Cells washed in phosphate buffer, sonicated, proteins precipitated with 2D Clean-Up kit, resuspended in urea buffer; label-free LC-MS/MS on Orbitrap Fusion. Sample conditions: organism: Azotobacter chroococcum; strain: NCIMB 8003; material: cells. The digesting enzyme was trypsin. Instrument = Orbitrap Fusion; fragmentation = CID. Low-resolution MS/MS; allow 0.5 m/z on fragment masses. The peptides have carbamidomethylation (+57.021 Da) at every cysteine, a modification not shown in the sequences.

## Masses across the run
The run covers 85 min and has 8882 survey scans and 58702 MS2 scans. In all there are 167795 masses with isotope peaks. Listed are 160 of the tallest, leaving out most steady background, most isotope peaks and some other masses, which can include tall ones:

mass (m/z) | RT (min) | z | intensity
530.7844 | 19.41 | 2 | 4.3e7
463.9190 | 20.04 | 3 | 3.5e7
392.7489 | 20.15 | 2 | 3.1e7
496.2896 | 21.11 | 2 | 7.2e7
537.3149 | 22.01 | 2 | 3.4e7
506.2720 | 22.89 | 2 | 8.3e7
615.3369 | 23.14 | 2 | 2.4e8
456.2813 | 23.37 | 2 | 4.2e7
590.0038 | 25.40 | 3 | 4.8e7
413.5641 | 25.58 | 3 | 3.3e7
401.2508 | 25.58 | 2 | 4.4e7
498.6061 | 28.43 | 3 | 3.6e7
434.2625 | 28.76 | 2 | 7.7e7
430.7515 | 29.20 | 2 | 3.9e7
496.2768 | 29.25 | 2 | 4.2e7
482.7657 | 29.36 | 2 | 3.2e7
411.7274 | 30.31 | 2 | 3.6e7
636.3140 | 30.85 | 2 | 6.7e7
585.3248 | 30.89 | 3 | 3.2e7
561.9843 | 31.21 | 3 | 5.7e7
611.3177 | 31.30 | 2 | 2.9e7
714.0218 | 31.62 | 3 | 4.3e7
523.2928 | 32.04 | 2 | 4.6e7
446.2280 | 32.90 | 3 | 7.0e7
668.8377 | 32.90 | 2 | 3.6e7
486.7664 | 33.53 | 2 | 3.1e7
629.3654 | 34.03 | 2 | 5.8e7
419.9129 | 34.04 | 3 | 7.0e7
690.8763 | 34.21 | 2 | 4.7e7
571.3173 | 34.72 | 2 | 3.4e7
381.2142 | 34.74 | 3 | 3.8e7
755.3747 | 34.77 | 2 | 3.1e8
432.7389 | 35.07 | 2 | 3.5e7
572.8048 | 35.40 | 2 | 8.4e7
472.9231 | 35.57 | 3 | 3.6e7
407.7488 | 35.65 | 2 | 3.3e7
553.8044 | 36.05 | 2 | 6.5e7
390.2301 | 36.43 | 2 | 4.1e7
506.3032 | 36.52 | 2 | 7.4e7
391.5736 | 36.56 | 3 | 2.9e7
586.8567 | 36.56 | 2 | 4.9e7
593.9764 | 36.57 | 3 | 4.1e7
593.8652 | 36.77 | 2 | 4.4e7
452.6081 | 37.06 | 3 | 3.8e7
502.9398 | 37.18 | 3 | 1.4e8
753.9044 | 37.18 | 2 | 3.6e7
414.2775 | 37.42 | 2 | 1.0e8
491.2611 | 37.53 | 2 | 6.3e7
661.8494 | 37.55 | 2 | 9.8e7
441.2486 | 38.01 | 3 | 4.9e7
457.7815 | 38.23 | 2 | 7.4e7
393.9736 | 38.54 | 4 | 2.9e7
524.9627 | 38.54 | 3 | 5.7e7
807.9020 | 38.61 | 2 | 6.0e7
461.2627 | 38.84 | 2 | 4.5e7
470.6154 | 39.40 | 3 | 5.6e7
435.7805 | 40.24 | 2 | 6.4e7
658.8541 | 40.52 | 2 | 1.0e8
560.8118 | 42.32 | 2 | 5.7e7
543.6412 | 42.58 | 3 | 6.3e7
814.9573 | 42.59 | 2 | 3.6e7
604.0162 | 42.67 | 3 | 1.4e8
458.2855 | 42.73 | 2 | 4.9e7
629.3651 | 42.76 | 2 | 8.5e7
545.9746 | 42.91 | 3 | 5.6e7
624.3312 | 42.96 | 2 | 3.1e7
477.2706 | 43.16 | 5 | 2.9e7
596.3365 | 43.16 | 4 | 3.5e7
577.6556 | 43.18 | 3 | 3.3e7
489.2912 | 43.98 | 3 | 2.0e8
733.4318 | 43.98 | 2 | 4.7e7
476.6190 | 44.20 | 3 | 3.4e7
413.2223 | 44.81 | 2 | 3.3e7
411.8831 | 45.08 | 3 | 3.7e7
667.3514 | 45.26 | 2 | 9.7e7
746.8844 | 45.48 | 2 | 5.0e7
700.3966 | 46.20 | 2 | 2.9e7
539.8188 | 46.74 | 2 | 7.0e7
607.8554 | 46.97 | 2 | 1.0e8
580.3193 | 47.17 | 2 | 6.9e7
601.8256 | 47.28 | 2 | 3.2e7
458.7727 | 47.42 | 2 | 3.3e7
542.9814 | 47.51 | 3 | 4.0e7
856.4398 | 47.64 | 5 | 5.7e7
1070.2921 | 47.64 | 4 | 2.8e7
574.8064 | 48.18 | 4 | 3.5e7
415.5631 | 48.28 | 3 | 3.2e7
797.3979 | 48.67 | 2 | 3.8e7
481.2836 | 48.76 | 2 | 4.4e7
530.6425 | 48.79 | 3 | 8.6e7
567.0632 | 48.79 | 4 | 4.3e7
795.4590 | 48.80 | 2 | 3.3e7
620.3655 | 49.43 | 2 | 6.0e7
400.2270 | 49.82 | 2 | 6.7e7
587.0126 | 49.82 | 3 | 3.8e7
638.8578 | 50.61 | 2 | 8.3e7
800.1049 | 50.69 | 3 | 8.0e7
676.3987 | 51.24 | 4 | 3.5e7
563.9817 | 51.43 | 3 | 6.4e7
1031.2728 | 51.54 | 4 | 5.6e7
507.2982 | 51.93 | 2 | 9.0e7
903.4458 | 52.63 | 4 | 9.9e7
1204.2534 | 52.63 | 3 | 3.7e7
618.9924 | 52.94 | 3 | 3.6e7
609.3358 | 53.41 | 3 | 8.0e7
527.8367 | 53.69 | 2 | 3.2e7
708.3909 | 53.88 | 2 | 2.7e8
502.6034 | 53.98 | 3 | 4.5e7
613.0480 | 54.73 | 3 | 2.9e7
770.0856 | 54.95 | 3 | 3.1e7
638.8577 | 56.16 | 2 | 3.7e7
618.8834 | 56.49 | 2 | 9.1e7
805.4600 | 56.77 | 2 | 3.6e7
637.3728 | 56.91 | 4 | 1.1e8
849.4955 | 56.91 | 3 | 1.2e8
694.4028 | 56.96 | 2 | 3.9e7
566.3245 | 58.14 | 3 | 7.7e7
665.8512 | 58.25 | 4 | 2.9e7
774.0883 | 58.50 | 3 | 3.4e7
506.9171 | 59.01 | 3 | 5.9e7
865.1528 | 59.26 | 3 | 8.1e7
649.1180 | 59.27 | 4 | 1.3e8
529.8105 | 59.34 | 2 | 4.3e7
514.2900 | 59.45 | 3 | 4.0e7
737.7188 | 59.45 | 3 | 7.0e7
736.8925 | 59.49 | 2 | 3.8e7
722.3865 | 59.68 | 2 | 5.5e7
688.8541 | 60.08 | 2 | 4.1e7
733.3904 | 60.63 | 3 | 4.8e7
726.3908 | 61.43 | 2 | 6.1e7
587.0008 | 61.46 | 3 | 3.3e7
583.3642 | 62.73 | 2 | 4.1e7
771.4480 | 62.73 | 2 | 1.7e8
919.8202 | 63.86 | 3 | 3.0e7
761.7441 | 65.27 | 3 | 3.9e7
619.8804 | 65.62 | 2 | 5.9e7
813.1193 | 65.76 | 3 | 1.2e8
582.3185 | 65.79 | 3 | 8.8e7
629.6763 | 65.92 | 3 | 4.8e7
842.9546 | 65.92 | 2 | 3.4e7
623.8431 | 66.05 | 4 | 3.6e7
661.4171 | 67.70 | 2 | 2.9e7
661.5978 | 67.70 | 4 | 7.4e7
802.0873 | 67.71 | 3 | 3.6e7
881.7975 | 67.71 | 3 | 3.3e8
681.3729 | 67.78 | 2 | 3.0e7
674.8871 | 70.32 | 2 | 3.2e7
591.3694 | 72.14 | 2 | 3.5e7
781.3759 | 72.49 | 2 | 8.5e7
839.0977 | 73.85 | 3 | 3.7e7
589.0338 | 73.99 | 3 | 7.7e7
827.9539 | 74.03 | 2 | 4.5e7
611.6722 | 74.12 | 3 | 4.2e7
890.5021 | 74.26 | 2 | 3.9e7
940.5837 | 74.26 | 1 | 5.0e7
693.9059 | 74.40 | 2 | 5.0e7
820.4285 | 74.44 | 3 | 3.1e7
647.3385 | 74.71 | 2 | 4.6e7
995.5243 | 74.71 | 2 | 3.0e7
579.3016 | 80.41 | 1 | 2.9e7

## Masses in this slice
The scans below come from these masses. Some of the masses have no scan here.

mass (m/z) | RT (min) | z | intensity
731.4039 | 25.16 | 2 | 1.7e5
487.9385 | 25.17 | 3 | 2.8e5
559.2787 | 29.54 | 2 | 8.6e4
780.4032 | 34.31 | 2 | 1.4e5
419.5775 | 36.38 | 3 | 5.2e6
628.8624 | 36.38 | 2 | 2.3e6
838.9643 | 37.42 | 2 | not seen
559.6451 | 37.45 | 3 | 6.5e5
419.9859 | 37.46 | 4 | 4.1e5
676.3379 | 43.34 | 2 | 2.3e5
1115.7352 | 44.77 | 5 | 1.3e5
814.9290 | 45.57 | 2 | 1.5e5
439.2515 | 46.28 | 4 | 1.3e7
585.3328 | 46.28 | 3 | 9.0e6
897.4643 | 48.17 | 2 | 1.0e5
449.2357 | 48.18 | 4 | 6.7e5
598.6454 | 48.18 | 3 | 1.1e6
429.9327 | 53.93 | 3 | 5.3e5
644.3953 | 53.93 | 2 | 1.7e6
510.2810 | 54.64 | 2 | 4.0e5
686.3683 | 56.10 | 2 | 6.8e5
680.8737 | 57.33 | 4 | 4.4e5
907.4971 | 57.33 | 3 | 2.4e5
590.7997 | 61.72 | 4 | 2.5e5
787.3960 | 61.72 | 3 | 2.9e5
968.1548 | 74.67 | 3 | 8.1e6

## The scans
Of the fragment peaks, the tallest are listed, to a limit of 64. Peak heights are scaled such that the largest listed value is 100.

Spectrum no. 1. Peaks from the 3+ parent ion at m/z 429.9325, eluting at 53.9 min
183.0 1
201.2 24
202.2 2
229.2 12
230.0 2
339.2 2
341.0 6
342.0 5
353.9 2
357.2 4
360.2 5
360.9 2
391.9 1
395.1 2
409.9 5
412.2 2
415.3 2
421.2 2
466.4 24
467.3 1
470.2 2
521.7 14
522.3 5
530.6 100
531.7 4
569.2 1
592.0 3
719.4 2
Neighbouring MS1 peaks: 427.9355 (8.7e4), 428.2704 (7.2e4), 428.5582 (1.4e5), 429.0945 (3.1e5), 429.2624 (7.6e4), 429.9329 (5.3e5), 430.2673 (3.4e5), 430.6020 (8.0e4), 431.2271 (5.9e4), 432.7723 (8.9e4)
Candidate: DIQLVPYKIAK
Match confidence: 99%
Identified fragments: a2 or y2-NH3 (201.2), b2 (229.2), b3-H2O (339.2), b3 (357.2), y6²⁺ (360.2), y7²⁺ (409.9), y8²⁺ (466.4), y9-NH3²⁺ or y9-H2O²⁺ (521.7), y9²⁺ (530.6), y6 (719.4)

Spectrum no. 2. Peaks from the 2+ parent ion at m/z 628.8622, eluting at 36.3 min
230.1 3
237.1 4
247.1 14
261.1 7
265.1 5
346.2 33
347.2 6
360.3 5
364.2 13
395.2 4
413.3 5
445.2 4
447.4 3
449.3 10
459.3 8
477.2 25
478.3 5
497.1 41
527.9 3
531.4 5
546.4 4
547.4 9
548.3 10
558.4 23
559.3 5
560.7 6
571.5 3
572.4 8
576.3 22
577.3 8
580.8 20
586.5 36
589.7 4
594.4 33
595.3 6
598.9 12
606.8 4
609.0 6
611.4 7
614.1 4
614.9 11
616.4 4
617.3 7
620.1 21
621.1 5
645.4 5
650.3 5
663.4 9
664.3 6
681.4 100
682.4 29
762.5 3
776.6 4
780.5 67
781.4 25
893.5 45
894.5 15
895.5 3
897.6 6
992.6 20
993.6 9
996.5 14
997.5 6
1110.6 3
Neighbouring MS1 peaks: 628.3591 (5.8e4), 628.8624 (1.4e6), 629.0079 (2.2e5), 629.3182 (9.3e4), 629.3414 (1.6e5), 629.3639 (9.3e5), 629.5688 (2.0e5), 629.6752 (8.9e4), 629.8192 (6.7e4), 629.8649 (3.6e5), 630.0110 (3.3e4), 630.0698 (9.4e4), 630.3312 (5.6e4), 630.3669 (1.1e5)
Candidate: YTVLVSPHVNK
Match confidence: 99%
Identified fragments: a2 (237.1), b2-H2O (247.1), y2 (261.1), b2 (265.1), b3-H2O (346.2), y3 (360.3), b3 (364.2), y8²⁺ (447.4), a4 (449.3), b4-H2O (459.3), b4 (477.2), b4 isotope (478.3), y9²⁺ (497.1), y10²⁺ (547.4), b5-H2O (558.4), b5-H2O isotope (559.3), b5 (576.3), y5 (594.4), y5 isotope (595.3), p-H2O²⁺ (620.1), b6-H2O (645.4), b6 (663.4), y6 (681.4), y6 isotope (682.4), y7-H2O (762.5), y7 (780.5), y7 isotope (781.4), y8 (893.5), y8 isotope (894.5), b8 (897.6), y9 (992.6), y9 isotope (993.6), b9 (996.5), b9 isotope (997.5), b10 (1110.6)

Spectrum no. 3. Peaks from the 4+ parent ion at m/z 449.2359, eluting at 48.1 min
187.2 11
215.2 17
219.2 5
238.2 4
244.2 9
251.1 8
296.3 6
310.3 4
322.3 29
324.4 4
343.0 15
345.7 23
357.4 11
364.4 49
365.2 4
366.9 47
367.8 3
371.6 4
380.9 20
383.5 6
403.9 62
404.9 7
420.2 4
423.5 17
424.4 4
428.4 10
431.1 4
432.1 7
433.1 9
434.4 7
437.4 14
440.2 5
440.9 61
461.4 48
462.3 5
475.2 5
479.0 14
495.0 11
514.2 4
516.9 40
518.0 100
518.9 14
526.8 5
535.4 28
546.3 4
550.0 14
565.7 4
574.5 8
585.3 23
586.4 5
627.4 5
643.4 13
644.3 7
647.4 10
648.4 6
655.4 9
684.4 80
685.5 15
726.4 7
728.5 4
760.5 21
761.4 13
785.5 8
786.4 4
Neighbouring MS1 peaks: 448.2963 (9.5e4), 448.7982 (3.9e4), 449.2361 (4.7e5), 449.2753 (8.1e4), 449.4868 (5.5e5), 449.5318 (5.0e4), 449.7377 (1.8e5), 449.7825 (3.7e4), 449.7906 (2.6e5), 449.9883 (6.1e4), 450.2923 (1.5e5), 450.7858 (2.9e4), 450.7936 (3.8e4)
Candidate: FVRDELLDYPAHYR
Match confidence: 99%
Identified fragments: a2 (219.2), y5²⁺ (322.3), y8³⁺ (345.7), b6²⁺ (380.9), y6²⁺ (403.9), b7-H2O²⁺ (428.4), b7²⁺ (437.4), y7²⁺ (461.4), y3 (475.2), b8²⁺ (495.0), y12³⁺ (516.9), y8²⁺ (518.0), y4 (546.3), y13³⁺ (550.0), y9²⁺ (574.5), y5 (643.4), y5 isotope (644.3), b5 (647.4), b6 (760.5), b6 isotope (761.4)

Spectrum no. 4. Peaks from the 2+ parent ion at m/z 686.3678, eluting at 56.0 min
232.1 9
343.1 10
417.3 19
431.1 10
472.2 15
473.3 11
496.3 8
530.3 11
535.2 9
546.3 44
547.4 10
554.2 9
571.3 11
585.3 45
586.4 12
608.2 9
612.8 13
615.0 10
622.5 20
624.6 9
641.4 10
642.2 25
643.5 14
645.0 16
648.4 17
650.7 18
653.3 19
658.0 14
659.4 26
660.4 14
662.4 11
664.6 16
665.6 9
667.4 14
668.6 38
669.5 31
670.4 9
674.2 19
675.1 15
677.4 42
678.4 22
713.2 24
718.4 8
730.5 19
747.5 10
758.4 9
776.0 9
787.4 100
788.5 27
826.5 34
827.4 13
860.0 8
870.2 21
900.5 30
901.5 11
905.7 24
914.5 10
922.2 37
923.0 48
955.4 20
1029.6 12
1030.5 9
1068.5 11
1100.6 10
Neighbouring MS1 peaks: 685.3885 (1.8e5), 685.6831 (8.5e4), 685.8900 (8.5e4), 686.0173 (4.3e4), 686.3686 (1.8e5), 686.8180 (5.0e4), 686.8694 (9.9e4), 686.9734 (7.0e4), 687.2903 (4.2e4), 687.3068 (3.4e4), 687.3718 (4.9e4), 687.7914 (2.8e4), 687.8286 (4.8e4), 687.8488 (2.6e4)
Candidate: AAEAELGALEIER
Match confidence: 99%
Identified fragments: b4 (343.1), y3 (417.3), b5 (472.2), y4 (546.3), y4 isotope (547.4), b6 (585.3), b6 isotope (586.4), y5-H2O (641.4), y5 (659.4), y5 isotope (660.4), p-H2O²⁺ (677.4), y6 (730.5), y7 (787.4), y7 isotope (788.5), b9 (826.5), b9 isotope (827.4), y8 (900.5), y8 isotope (901.5), b10 (955.4), y9 (1029.6), y9 isotope (1030.5), y10 (1100.6)

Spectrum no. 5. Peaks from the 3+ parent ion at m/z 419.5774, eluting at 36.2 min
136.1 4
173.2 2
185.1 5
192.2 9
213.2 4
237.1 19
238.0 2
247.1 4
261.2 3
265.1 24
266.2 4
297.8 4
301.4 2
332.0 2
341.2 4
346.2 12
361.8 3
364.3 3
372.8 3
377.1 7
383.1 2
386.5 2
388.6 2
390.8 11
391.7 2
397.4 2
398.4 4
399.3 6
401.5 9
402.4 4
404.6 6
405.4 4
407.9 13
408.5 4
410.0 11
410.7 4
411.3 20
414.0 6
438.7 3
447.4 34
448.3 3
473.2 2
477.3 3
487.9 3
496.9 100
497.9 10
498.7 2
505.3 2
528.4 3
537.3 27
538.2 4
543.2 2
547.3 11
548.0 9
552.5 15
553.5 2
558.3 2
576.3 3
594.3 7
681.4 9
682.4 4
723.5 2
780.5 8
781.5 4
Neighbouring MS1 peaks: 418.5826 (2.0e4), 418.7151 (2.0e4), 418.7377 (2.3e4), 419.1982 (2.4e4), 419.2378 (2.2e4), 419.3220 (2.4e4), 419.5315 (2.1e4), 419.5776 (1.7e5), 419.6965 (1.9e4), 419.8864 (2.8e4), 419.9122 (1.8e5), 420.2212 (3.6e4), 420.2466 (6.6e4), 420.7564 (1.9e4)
Same neutral mass as scan 2, in a different charge state and at about the same time. Shared peaks include that scan's b4, b5, y2, y5, y6, y7, y8²⁺ and y9²⁺.
Candidate: YTVLVSPHVNK
Match confidence: 99%
Identified fragments: a2 (237.1), b2-H2O (247.1), y2 (261.2), b2 (265.1), b3-H2O (346.2), b3 (364.3), y7²⁺ (390.8), y8²⁺ (447.4), b4 (477.3), y9²⁺ (496.9), b5 (576.3), y5 (594.3), y6 (681.4), y6 isotope (682.4), y7 (780.5), y7 isotope (781.5)

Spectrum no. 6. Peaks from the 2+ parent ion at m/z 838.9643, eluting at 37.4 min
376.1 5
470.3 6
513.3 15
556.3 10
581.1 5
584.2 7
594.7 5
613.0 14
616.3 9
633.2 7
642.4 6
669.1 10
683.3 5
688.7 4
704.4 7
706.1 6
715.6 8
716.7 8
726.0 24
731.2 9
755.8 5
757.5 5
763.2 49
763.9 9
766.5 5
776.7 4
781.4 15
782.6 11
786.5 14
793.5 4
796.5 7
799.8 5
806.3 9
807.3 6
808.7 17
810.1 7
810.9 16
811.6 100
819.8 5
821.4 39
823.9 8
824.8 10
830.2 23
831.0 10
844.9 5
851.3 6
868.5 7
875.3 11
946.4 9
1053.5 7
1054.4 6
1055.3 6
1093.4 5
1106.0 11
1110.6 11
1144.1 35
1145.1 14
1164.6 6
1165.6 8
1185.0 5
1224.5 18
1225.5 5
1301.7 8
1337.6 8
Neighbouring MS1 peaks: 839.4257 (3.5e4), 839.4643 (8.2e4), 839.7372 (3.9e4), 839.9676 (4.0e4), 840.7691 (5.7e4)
Candidate: ILLINGGQHFAHSGGR
Match confidence: 99%
Identified fragments: y4 (376.1), y5 (513.3), y11²⁺ (556.3), y6 (584.2), y12²⁺ (613.0), y14²⁺ (726.0), y7 (731.2), p-H2O²⁺ (830.2), y8-NH3 (851.3), y8 (868.5), b9 (946.4), y10 (1053.5), y11 (1110.6), b11 (1164.6), y12 (1224.5), y12 isotope (1225.5), b12 (1301.7), y13 (1337.6)

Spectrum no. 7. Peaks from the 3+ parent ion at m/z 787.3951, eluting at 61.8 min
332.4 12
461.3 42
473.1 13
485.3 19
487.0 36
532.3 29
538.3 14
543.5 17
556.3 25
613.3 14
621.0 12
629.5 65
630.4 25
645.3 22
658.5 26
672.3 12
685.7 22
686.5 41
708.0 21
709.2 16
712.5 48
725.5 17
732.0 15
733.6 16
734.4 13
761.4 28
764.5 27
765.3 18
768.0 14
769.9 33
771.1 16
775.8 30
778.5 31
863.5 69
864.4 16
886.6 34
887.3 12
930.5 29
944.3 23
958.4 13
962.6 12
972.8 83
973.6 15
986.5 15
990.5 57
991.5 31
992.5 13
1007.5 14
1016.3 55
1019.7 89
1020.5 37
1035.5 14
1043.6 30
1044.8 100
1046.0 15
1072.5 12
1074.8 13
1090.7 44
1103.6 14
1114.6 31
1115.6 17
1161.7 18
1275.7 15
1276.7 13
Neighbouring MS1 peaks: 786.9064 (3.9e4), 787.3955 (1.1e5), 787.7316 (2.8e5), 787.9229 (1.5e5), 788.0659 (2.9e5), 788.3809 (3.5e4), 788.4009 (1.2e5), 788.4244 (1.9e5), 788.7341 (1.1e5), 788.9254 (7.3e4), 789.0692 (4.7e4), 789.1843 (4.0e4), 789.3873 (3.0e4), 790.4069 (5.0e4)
Candidate: HGQPWGDGHLGDLPALYVGADGK
Match confidence: 90%
Identified fragments: b6²⁺ (332.4), b9²⁺ (487.0), b10²⁺ or y11-H2O²⁺ (543.5), b12²⁺ (629.5), b6-H2O (645.3), b14-H2O²⁺ (725.5), b15²⁺ (769.9), b7 (778.5), y10 (990.5), y10 isotope (991.5), y20²⁺ (1019.7), y13 (1275.7), y13 isotope (1276.7)

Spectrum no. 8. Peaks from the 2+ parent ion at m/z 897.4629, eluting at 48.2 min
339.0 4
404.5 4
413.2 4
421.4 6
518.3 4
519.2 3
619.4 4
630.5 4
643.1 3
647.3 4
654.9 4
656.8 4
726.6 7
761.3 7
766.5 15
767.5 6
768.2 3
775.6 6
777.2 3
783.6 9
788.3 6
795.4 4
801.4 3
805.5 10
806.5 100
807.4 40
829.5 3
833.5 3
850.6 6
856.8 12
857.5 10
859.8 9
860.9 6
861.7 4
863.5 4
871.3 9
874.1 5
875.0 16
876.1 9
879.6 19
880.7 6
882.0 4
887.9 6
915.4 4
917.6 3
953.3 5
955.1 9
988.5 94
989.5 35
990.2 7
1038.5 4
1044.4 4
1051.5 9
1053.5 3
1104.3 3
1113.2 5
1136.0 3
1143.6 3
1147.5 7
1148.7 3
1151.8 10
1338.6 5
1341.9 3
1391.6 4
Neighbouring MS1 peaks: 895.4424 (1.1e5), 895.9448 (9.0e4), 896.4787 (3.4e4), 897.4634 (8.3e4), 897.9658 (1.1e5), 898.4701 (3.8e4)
Candidate: FVRDELLDYPAHYR
Match confidence: 90%
Identified fragments: b4 (518.3), a5 (619.4), b5 (647.3), y6-H2O (788.3), y6 (806.5), y6 isotope (807.4), b8 (988.5), b8 isotope (989.5), y9 (1147.5), y9 isotope (1148.7), b9 (1151.8), y11 (1391.6)

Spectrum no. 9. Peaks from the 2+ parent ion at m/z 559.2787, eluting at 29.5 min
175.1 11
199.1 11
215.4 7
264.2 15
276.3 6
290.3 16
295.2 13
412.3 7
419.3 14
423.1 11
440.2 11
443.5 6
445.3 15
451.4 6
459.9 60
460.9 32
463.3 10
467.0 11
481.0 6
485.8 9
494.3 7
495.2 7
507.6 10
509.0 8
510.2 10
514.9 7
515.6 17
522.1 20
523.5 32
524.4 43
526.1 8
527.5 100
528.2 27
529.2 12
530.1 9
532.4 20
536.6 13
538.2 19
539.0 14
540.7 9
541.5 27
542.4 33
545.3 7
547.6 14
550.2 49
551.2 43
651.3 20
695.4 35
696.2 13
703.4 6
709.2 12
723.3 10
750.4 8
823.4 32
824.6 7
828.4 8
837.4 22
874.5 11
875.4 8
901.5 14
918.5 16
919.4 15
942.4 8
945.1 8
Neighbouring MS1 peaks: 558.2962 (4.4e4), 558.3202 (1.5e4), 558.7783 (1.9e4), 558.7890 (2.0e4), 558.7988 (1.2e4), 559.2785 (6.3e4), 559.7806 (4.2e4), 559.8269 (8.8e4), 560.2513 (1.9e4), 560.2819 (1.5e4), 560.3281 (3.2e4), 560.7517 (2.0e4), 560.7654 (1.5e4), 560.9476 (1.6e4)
Candidate: FM(ox)KYLEDR
Match confidence: 99%
Identified fragments: y1 (175.1), y2 (290.3), b2 (295.2), y6²⁺ (412.3), y3 (419.3), b3 (423.1), y7²⁺ (485.8), y4 (532.4), p-H2O²⁺ (550.2), y5 (695.4), y5 isotope (696.2), y6 (823.4), y6 isotope (824.6), b6 (828.4)

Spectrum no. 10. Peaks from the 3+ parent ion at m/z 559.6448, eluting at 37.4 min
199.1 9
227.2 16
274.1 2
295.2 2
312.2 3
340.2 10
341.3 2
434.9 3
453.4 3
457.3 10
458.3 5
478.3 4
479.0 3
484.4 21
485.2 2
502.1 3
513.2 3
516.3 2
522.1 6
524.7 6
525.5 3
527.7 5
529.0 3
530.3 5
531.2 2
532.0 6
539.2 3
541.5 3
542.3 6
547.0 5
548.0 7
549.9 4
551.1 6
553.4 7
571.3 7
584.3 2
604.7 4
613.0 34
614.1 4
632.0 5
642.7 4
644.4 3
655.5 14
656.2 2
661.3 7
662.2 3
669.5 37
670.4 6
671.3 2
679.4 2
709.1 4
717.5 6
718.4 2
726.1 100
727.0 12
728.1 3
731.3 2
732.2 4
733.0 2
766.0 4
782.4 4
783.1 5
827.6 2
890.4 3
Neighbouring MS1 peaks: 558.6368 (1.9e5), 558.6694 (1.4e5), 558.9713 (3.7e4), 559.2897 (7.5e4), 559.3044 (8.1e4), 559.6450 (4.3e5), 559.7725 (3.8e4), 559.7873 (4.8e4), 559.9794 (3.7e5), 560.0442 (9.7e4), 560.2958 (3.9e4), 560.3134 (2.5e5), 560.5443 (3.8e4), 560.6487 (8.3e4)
Same neutral mass as scan 6, at another charge and at about the same time. The peaks in common include scan 6's y5, y6, y7, y12²⁺ and y14²⁺.
Candidate: ILLINGGQHFAHSGGR
Match confidence: 99%
Identified fragments: a2 (199.1), b2 (227.2), a3 (312.2), b3 (340.2), b4 (453.4), y14³⁺ (484.4), y5 (513.2), y6 (584.3), y12²⁺ (613.0), y13²⁺ (669.5), y14²⁺ (726.1), y7 (731.3)

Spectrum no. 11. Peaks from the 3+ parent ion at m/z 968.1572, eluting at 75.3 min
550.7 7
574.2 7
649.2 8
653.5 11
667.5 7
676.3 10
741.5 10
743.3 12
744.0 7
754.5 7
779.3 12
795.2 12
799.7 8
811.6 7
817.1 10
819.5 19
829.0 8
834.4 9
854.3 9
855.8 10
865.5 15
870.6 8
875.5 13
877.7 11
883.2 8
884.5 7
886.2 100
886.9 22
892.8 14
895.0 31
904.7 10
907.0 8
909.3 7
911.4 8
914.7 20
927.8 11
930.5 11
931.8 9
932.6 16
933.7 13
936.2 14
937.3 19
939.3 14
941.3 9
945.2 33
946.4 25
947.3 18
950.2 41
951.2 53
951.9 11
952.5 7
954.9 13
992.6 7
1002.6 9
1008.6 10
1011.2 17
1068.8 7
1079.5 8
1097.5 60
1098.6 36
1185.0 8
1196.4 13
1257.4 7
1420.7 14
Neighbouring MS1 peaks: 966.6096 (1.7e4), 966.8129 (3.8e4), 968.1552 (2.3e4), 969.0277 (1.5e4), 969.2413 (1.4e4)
Candidate: no confident match

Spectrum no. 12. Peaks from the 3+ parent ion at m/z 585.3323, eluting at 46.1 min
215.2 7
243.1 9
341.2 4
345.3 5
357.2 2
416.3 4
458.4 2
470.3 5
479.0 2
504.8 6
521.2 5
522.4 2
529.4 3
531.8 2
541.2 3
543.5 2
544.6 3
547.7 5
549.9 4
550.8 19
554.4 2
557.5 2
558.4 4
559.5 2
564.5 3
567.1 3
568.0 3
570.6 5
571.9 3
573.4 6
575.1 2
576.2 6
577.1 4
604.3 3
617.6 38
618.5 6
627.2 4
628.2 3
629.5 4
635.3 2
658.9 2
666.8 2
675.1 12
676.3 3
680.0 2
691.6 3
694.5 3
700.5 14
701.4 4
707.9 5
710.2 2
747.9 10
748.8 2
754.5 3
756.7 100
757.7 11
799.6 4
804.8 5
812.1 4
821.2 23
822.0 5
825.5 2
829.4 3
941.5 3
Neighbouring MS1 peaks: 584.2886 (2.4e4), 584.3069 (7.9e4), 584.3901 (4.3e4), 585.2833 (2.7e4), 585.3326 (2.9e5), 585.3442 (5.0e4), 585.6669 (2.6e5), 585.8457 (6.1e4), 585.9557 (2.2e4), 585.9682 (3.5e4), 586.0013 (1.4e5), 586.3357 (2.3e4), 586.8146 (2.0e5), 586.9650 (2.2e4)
Candidate: IEYDPNRTAHIALLK
Match confidence: 98%
Identified fragments: a2 (215.2), b2 (243.1), b4 (521.2), y5 (557.5), y11²⁺ (617.6), y12²⁺ (675.1), y6 (694.5), b13²⁺ (747.9), y13²⁺ (756.7), y14²⁺ (821.2)

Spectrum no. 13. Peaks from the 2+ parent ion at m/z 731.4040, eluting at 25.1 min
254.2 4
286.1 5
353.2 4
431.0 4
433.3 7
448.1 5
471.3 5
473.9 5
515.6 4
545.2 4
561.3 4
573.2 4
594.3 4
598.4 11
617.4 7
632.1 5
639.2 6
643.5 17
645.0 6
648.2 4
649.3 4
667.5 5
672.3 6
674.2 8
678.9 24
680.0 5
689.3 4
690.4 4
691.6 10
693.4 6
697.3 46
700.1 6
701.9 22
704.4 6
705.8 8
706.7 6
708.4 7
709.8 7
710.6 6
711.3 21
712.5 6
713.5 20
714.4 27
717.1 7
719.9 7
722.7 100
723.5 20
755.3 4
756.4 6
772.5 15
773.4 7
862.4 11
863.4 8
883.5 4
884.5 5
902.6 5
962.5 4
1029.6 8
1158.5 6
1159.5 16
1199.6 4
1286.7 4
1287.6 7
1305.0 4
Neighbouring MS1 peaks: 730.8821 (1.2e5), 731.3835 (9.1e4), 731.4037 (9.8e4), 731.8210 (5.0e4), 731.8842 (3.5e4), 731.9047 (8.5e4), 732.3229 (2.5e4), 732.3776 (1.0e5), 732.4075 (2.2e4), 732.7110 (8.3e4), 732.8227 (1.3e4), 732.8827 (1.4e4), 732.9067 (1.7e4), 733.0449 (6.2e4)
Candidate: FREKEEVLQQR
Match confidence: 99%
Identified fragments: b3 (433.3), b4 (561.3), y5 (643.5), b5 (690.4), p-H2O²⁺ (722.7), y6 (772.5), y6 isotope (773.4), y7-H2O (883.5), y7-NH3 (884.5), y8 (1029.6)

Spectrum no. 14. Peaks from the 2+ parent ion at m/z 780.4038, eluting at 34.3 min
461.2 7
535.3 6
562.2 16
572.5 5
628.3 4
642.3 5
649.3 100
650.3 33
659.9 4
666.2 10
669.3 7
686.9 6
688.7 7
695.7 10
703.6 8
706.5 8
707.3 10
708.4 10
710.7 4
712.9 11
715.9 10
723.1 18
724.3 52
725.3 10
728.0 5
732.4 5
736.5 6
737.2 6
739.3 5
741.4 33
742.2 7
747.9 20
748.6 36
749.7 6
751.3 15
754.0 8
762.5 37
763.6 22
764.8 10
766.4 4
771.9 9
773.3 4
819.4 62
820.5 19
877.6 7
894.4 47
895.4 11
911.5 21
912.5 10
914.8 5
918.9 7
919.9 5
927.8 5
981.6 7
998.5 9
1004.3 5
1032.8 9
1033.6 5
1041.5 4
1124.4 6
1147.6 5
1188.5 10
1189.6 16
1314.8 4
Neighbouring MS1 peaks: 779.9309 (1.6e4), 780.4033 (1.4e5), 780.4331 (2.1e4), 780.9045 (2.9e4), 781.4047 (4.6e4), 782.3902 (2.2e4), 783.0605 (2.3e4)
Candidate: GINENNVAVSTTNAR
Match confidence: 99%
Identified fragments: y4 (461.2), y5 (562.2), b6 (642.3), y6 (649.3), y6 isotope (650.3), y13²⁺ (695.7), b7 (741.4), b7 isotope (742.2), y7 (748.6), y7 isotope (749.7), y8 (819.4), y8 isotope (820.5), b9-NH3 (894.4), b9-NH3 isotope (895.4), b9 (911.5), b9 isotope (912.5), b10-NH3 (981.6), b10 (998.5)

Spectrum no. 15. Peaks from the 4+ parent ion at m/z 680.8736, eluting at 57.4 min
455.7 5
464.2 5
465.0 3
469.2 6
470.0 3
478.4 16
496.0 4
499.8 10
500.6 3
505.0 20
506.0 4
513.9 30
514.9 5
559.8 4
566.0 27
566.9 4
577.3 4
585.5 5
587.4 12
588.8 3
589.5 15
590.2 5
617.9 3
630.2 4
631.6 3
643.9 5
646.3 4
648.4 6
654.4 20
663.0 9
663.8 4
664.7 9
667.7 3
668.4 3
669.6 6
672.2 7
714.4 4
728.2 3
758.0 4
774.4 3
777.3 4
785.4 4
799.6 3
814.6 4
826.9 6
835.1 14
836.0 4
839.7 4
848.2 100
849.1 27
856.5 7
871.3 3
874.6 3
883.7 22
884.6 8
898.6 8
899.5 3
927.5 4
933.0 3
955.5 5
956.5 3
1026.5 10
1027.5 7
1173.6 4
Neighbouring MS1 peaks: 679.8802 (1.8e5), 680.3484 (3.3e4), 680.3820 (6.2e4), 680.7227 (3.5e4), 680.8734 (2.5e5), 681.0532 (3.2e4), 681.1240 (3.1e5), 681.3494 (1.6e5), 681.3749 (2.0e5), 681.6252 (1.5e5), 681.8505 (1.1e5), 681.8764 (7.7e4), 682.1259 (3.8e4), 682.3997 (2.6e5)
Candidate: AFTQHTGLVAPLDRANVDTDQIIPK
Match confidence: 99%
Identified fragments: b9²⁺ (478.4), b10²⁺ (513.9), y15³⁺ (566.0), y16³⁺ (589.5), y7 (814.6), y23³⁺ (835.1), y15²⁺ (848.2), b8 (856.5), y16²⁺ (883.7), y17²⁺ (933.0), b9 (955.5), b9 isotope (956.5), b10 (1026.5), b10 isotope (1027.5)

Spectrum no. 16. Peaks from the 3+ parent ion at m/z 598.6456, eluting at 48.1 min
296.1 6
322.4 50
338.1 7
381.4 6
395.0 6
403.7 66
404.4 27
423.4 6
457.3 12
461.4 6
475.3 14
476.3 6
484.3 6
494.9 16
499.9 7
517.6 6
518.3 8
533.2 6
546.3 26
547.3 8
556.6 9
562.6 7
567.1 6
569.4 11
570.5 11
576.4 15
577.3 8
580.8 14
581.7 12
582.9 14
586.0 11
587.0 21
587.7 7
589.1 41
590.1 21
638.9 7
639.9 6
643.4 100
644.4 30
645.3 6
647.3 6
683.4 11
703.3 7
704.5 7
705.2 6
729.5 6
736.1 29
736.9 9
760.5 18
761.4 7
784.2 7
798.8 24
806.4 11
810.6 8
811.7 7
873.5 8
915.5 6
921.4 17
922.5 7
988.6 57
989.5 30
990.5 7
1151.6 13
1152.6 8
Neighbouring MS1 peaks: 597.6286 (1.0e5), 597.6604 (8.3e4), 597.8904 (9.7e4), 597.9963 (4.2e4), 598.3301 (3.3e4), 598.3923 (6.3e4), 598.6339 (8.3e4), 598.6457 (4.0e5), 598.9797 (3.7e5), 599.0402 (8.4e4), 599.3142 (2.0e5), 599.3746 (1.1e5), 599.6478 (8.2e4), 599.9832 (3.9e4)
Same neutral mass as scan 3, in a different charge state and at about the same time. Shared peaks include scan 3's b6, b8²⁺, y3, y4, y5, y5²⁺, y6²⁺ and y7²⁺.
Candidate: FVRDELLDYPAHYR
Match confidence: 99%
Identified fragments: y5²⁺ (322.4), y2 (338.1), y6²⁺ (403.7), y3-H2O (457.3), y7²⁺ (461.4), y3 (475.3), y3 isotope (476.3), b8²⁺ (494.9), b4 (518.3), y4 (546.3), y4 isotope (547.3), b9²⁺ (576.4), y10²⁺ (638.9), y5 (643.4), y5 isotope (644.4), b5 (647.3), b6 (760.5), b6 isotope (761.4), y6 (806.4), b13²⁺ (810.6), b7 (873.5), y7 (921.4), y7 isotope (922.5), b8 (988.6), b8 isotope (989.5), b9 (1151.6), b9 isotope (1152.6)

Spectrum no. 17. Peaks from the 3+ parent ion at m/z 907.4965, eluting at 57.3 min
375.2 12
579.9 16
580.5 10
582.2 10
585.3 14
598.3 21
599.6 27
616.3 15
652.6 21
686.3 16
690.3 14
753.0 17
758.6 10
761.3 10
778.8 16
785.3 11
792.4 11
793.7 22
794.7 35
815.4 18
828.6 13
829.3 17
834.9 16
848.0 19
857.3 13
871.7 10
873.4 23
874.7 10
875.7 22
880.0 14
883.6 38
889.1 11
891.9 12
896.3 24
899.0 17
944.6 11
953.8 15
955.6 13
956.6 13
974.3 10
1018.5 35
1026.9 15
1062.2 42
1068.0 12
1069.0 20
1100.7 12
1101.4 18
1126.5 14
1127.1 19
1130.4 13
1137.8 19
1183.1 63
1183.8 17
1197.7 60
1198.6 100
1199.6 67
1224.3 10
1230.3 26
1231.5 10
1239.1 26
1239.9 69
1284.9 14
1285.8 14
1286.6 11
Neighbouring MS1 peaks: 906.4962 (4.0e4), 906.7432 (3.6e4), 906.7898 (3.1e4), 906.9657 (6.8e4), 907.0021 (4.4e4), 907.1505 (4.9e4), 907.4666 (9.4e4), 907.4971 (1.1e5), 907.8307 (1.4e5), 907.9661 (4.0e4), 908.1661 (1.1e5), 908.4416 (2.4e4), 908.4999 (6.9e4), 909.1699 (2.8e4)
Same neutral mass as scan 15, at another charge and at about the same time. The peaks in common include that scan's b9, y15²⁺ and y16²⁺.
Candidate: AFTQHTGLVAPLDRANVDTDQIIPK
Match confidence: 90%
Identified fragments: b5 (585.3), y5 (598.3), b6 (686.3), y15²⁺ (848.0), y16²⁺ (883.6), b17²⁺ (896.3), b9 (955.6), y19²⁺ (1018.5), b20²⁺ (1062.2), y20²⁺ (1069.0), b23-H2O²⁺ (1230.3), b23²⁺ (1239.1)

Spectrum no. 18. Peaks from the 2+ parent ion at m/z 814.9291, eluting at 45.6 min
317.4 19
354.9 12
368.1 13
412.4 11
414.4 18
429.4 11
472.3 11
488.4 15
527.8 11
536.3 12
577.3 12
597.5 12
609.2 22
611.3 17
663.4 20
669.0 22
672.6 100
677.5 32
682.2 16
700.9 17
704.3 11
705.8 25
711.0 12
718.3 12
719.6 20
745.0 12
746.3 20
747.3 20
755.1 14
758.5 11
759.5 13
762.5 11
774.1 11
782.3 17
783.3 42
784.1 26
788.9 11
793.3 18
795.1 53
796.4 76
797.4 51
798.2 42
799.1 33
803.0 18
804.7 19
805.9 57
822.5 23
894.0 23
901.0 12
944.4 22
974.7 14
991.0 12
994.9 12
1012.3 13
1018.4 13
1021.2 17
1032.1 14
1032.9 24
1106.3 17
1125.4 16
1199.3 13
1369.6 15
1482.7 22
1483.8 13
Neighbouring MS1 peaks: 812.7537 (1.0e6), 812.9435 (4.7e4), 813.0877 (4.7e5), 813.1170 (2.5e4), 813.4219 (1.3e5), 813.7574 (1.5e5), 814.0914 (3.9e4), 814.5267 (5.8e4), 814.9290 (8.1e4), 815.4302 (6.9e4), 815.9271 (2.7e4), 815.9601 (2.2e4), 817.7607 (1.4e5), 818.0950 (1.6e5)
Candidate: VADAERFYTATSGLK
Match confidence: 30%
Other contenders: something unlisted (confidence 70%)
Identified fragments: y3 (317.4), y5-NH3 (488.4), y12²⁺ (672.6), y7 (677.5), p-H2O²⁺ (805.9), y8-H2O (822.5), b13 (1369.6), b14 (1482.7), b14 isotope (1483.8)

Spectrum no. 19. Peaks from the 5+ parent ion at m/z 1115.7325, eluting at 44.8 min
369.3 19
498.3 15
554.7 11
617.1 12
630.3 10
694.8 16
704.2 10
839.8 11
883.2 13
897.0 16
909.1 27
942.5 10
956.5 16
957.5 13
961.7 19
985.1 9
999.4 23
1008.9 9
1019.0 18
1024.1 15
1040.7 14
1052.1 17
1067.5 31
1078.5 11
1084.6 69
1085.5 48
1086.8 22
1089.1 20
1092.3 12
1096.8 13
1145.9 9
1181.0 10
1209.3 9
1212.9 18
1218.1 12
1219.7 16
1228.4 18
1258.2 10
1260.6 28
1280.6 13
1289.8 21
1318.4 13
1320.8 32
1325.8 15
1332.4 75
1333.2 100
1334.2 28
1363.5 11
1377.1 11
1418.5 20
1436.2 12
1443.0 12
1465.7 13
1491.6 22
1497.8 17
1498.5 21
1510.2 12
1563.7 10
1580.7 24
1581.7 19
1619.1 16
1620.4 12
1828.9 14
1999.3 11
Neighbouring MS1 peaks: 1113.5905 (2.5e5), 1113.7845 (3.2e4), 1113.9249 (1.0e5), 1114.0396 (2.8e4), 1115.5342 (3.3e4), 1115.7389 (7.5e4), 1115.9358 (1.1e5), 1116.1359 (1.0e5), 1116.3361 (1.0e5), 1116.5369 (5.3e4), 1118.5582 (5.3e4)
Candidate: none found

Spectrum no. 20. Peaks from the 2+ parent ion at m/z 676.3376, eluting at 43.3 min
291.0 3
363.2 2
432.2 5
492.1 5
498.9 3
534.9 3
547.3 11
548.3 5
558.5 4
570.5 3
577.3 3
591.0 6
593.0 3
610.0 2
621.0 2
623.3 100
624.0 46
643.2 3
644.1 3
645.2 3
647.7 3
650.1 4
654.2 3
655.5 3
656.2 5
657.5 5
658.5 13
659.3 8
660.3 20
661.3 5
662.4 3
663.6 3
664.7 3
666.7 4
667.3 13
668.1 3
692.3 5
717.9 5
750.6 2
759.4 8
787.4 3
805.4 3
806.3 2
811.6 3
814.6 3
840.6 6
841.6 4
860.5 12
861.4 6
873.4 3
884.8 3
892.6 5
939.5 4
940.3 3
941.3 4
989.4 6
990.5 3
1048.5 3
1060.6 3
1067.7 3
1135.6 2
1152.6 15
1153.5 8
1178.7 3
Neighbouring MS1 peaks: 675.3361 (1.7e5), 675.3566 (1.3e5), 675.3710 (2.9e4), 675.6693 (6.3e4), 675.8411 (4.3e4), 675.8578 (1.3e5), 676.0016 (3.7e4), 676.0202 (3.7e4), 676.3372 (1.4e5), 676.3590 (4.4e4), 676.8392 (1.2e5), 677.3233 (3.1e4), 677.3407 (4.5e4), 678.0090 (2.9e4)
Candidate: AQYETVLDQER
Match confidence: 99%
Identified fragments: b3 (363.2), y3 (432.2), y4 (547.3), y4 isotope (548.3), y5 (660.3), y5 isotope (661.3), p-H2O²⁺ (667.3), b6 (692.3), y6 (759.4), b7-H2O (787.4), b7 (805.4), y7 (860.5), y7 isotope (861.4), y8 (989.4), y8 isotope (990.5), b9 (1048.5), y9-NH3 (1135.6), y9 (1152.6), y9 isotope (1153.5)

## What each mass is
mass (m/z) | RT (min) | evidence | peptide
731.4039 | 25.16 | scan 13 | FREKEEVLQQR
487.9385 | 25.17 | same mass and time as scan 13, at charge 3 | FREKEEVLQQR
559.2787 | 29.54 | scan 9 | FM(ox)KYLEDR
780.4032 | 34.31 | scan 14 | GINENNVAVSTTNAR
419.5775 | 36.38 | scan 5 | YTVLVSPHVNK
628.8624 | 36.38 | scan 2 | YTVLVSPHVNK
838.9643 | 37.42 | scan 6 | ILLINGGQHFAHSGGR
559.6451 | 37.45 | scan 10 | ILLINGGQHFAHSGGR
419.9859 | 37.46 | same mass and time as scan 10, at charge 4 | ILLINGGQHFAHSGGR
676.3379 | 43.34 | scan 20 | AQYETVLDQER
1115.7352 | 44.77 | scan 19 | not assigned
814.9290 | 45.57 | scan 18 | VADAERFYTATSGLK (only a guess)
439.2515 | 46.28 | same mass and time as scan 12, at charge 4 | IEYDPNRTAHIALLK
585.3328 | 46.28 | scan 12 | IEYDPNRTAHIALLK
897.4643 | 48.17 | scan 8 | FVRDELLDYPAHYR
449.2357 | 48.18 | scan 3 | FVRDELLDYPAHYR
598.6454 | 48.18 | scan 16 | FVRDELLDYPAHYR
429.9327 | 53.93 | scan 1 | DIQLVPYKIAK
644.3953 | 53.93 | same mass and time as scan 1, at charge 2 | DIQLVPYKIAK
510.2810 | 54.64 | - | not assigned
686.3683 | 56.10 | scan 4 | AAEAELGALEIER
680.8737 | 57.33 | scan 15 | AFTQHTGLVAPLDRANVDTDQIIPK
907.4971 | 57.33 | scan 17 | AFTQHTGLVAPLDRANVDTDQIIPK
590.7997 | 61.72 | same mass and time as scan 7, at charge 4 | HGQPWGDGHLGDLPALYVGADGK
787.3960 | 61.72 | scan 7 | HGQPWGDGHLGDLPALYVGADGK
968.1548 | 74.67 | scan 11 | not assigned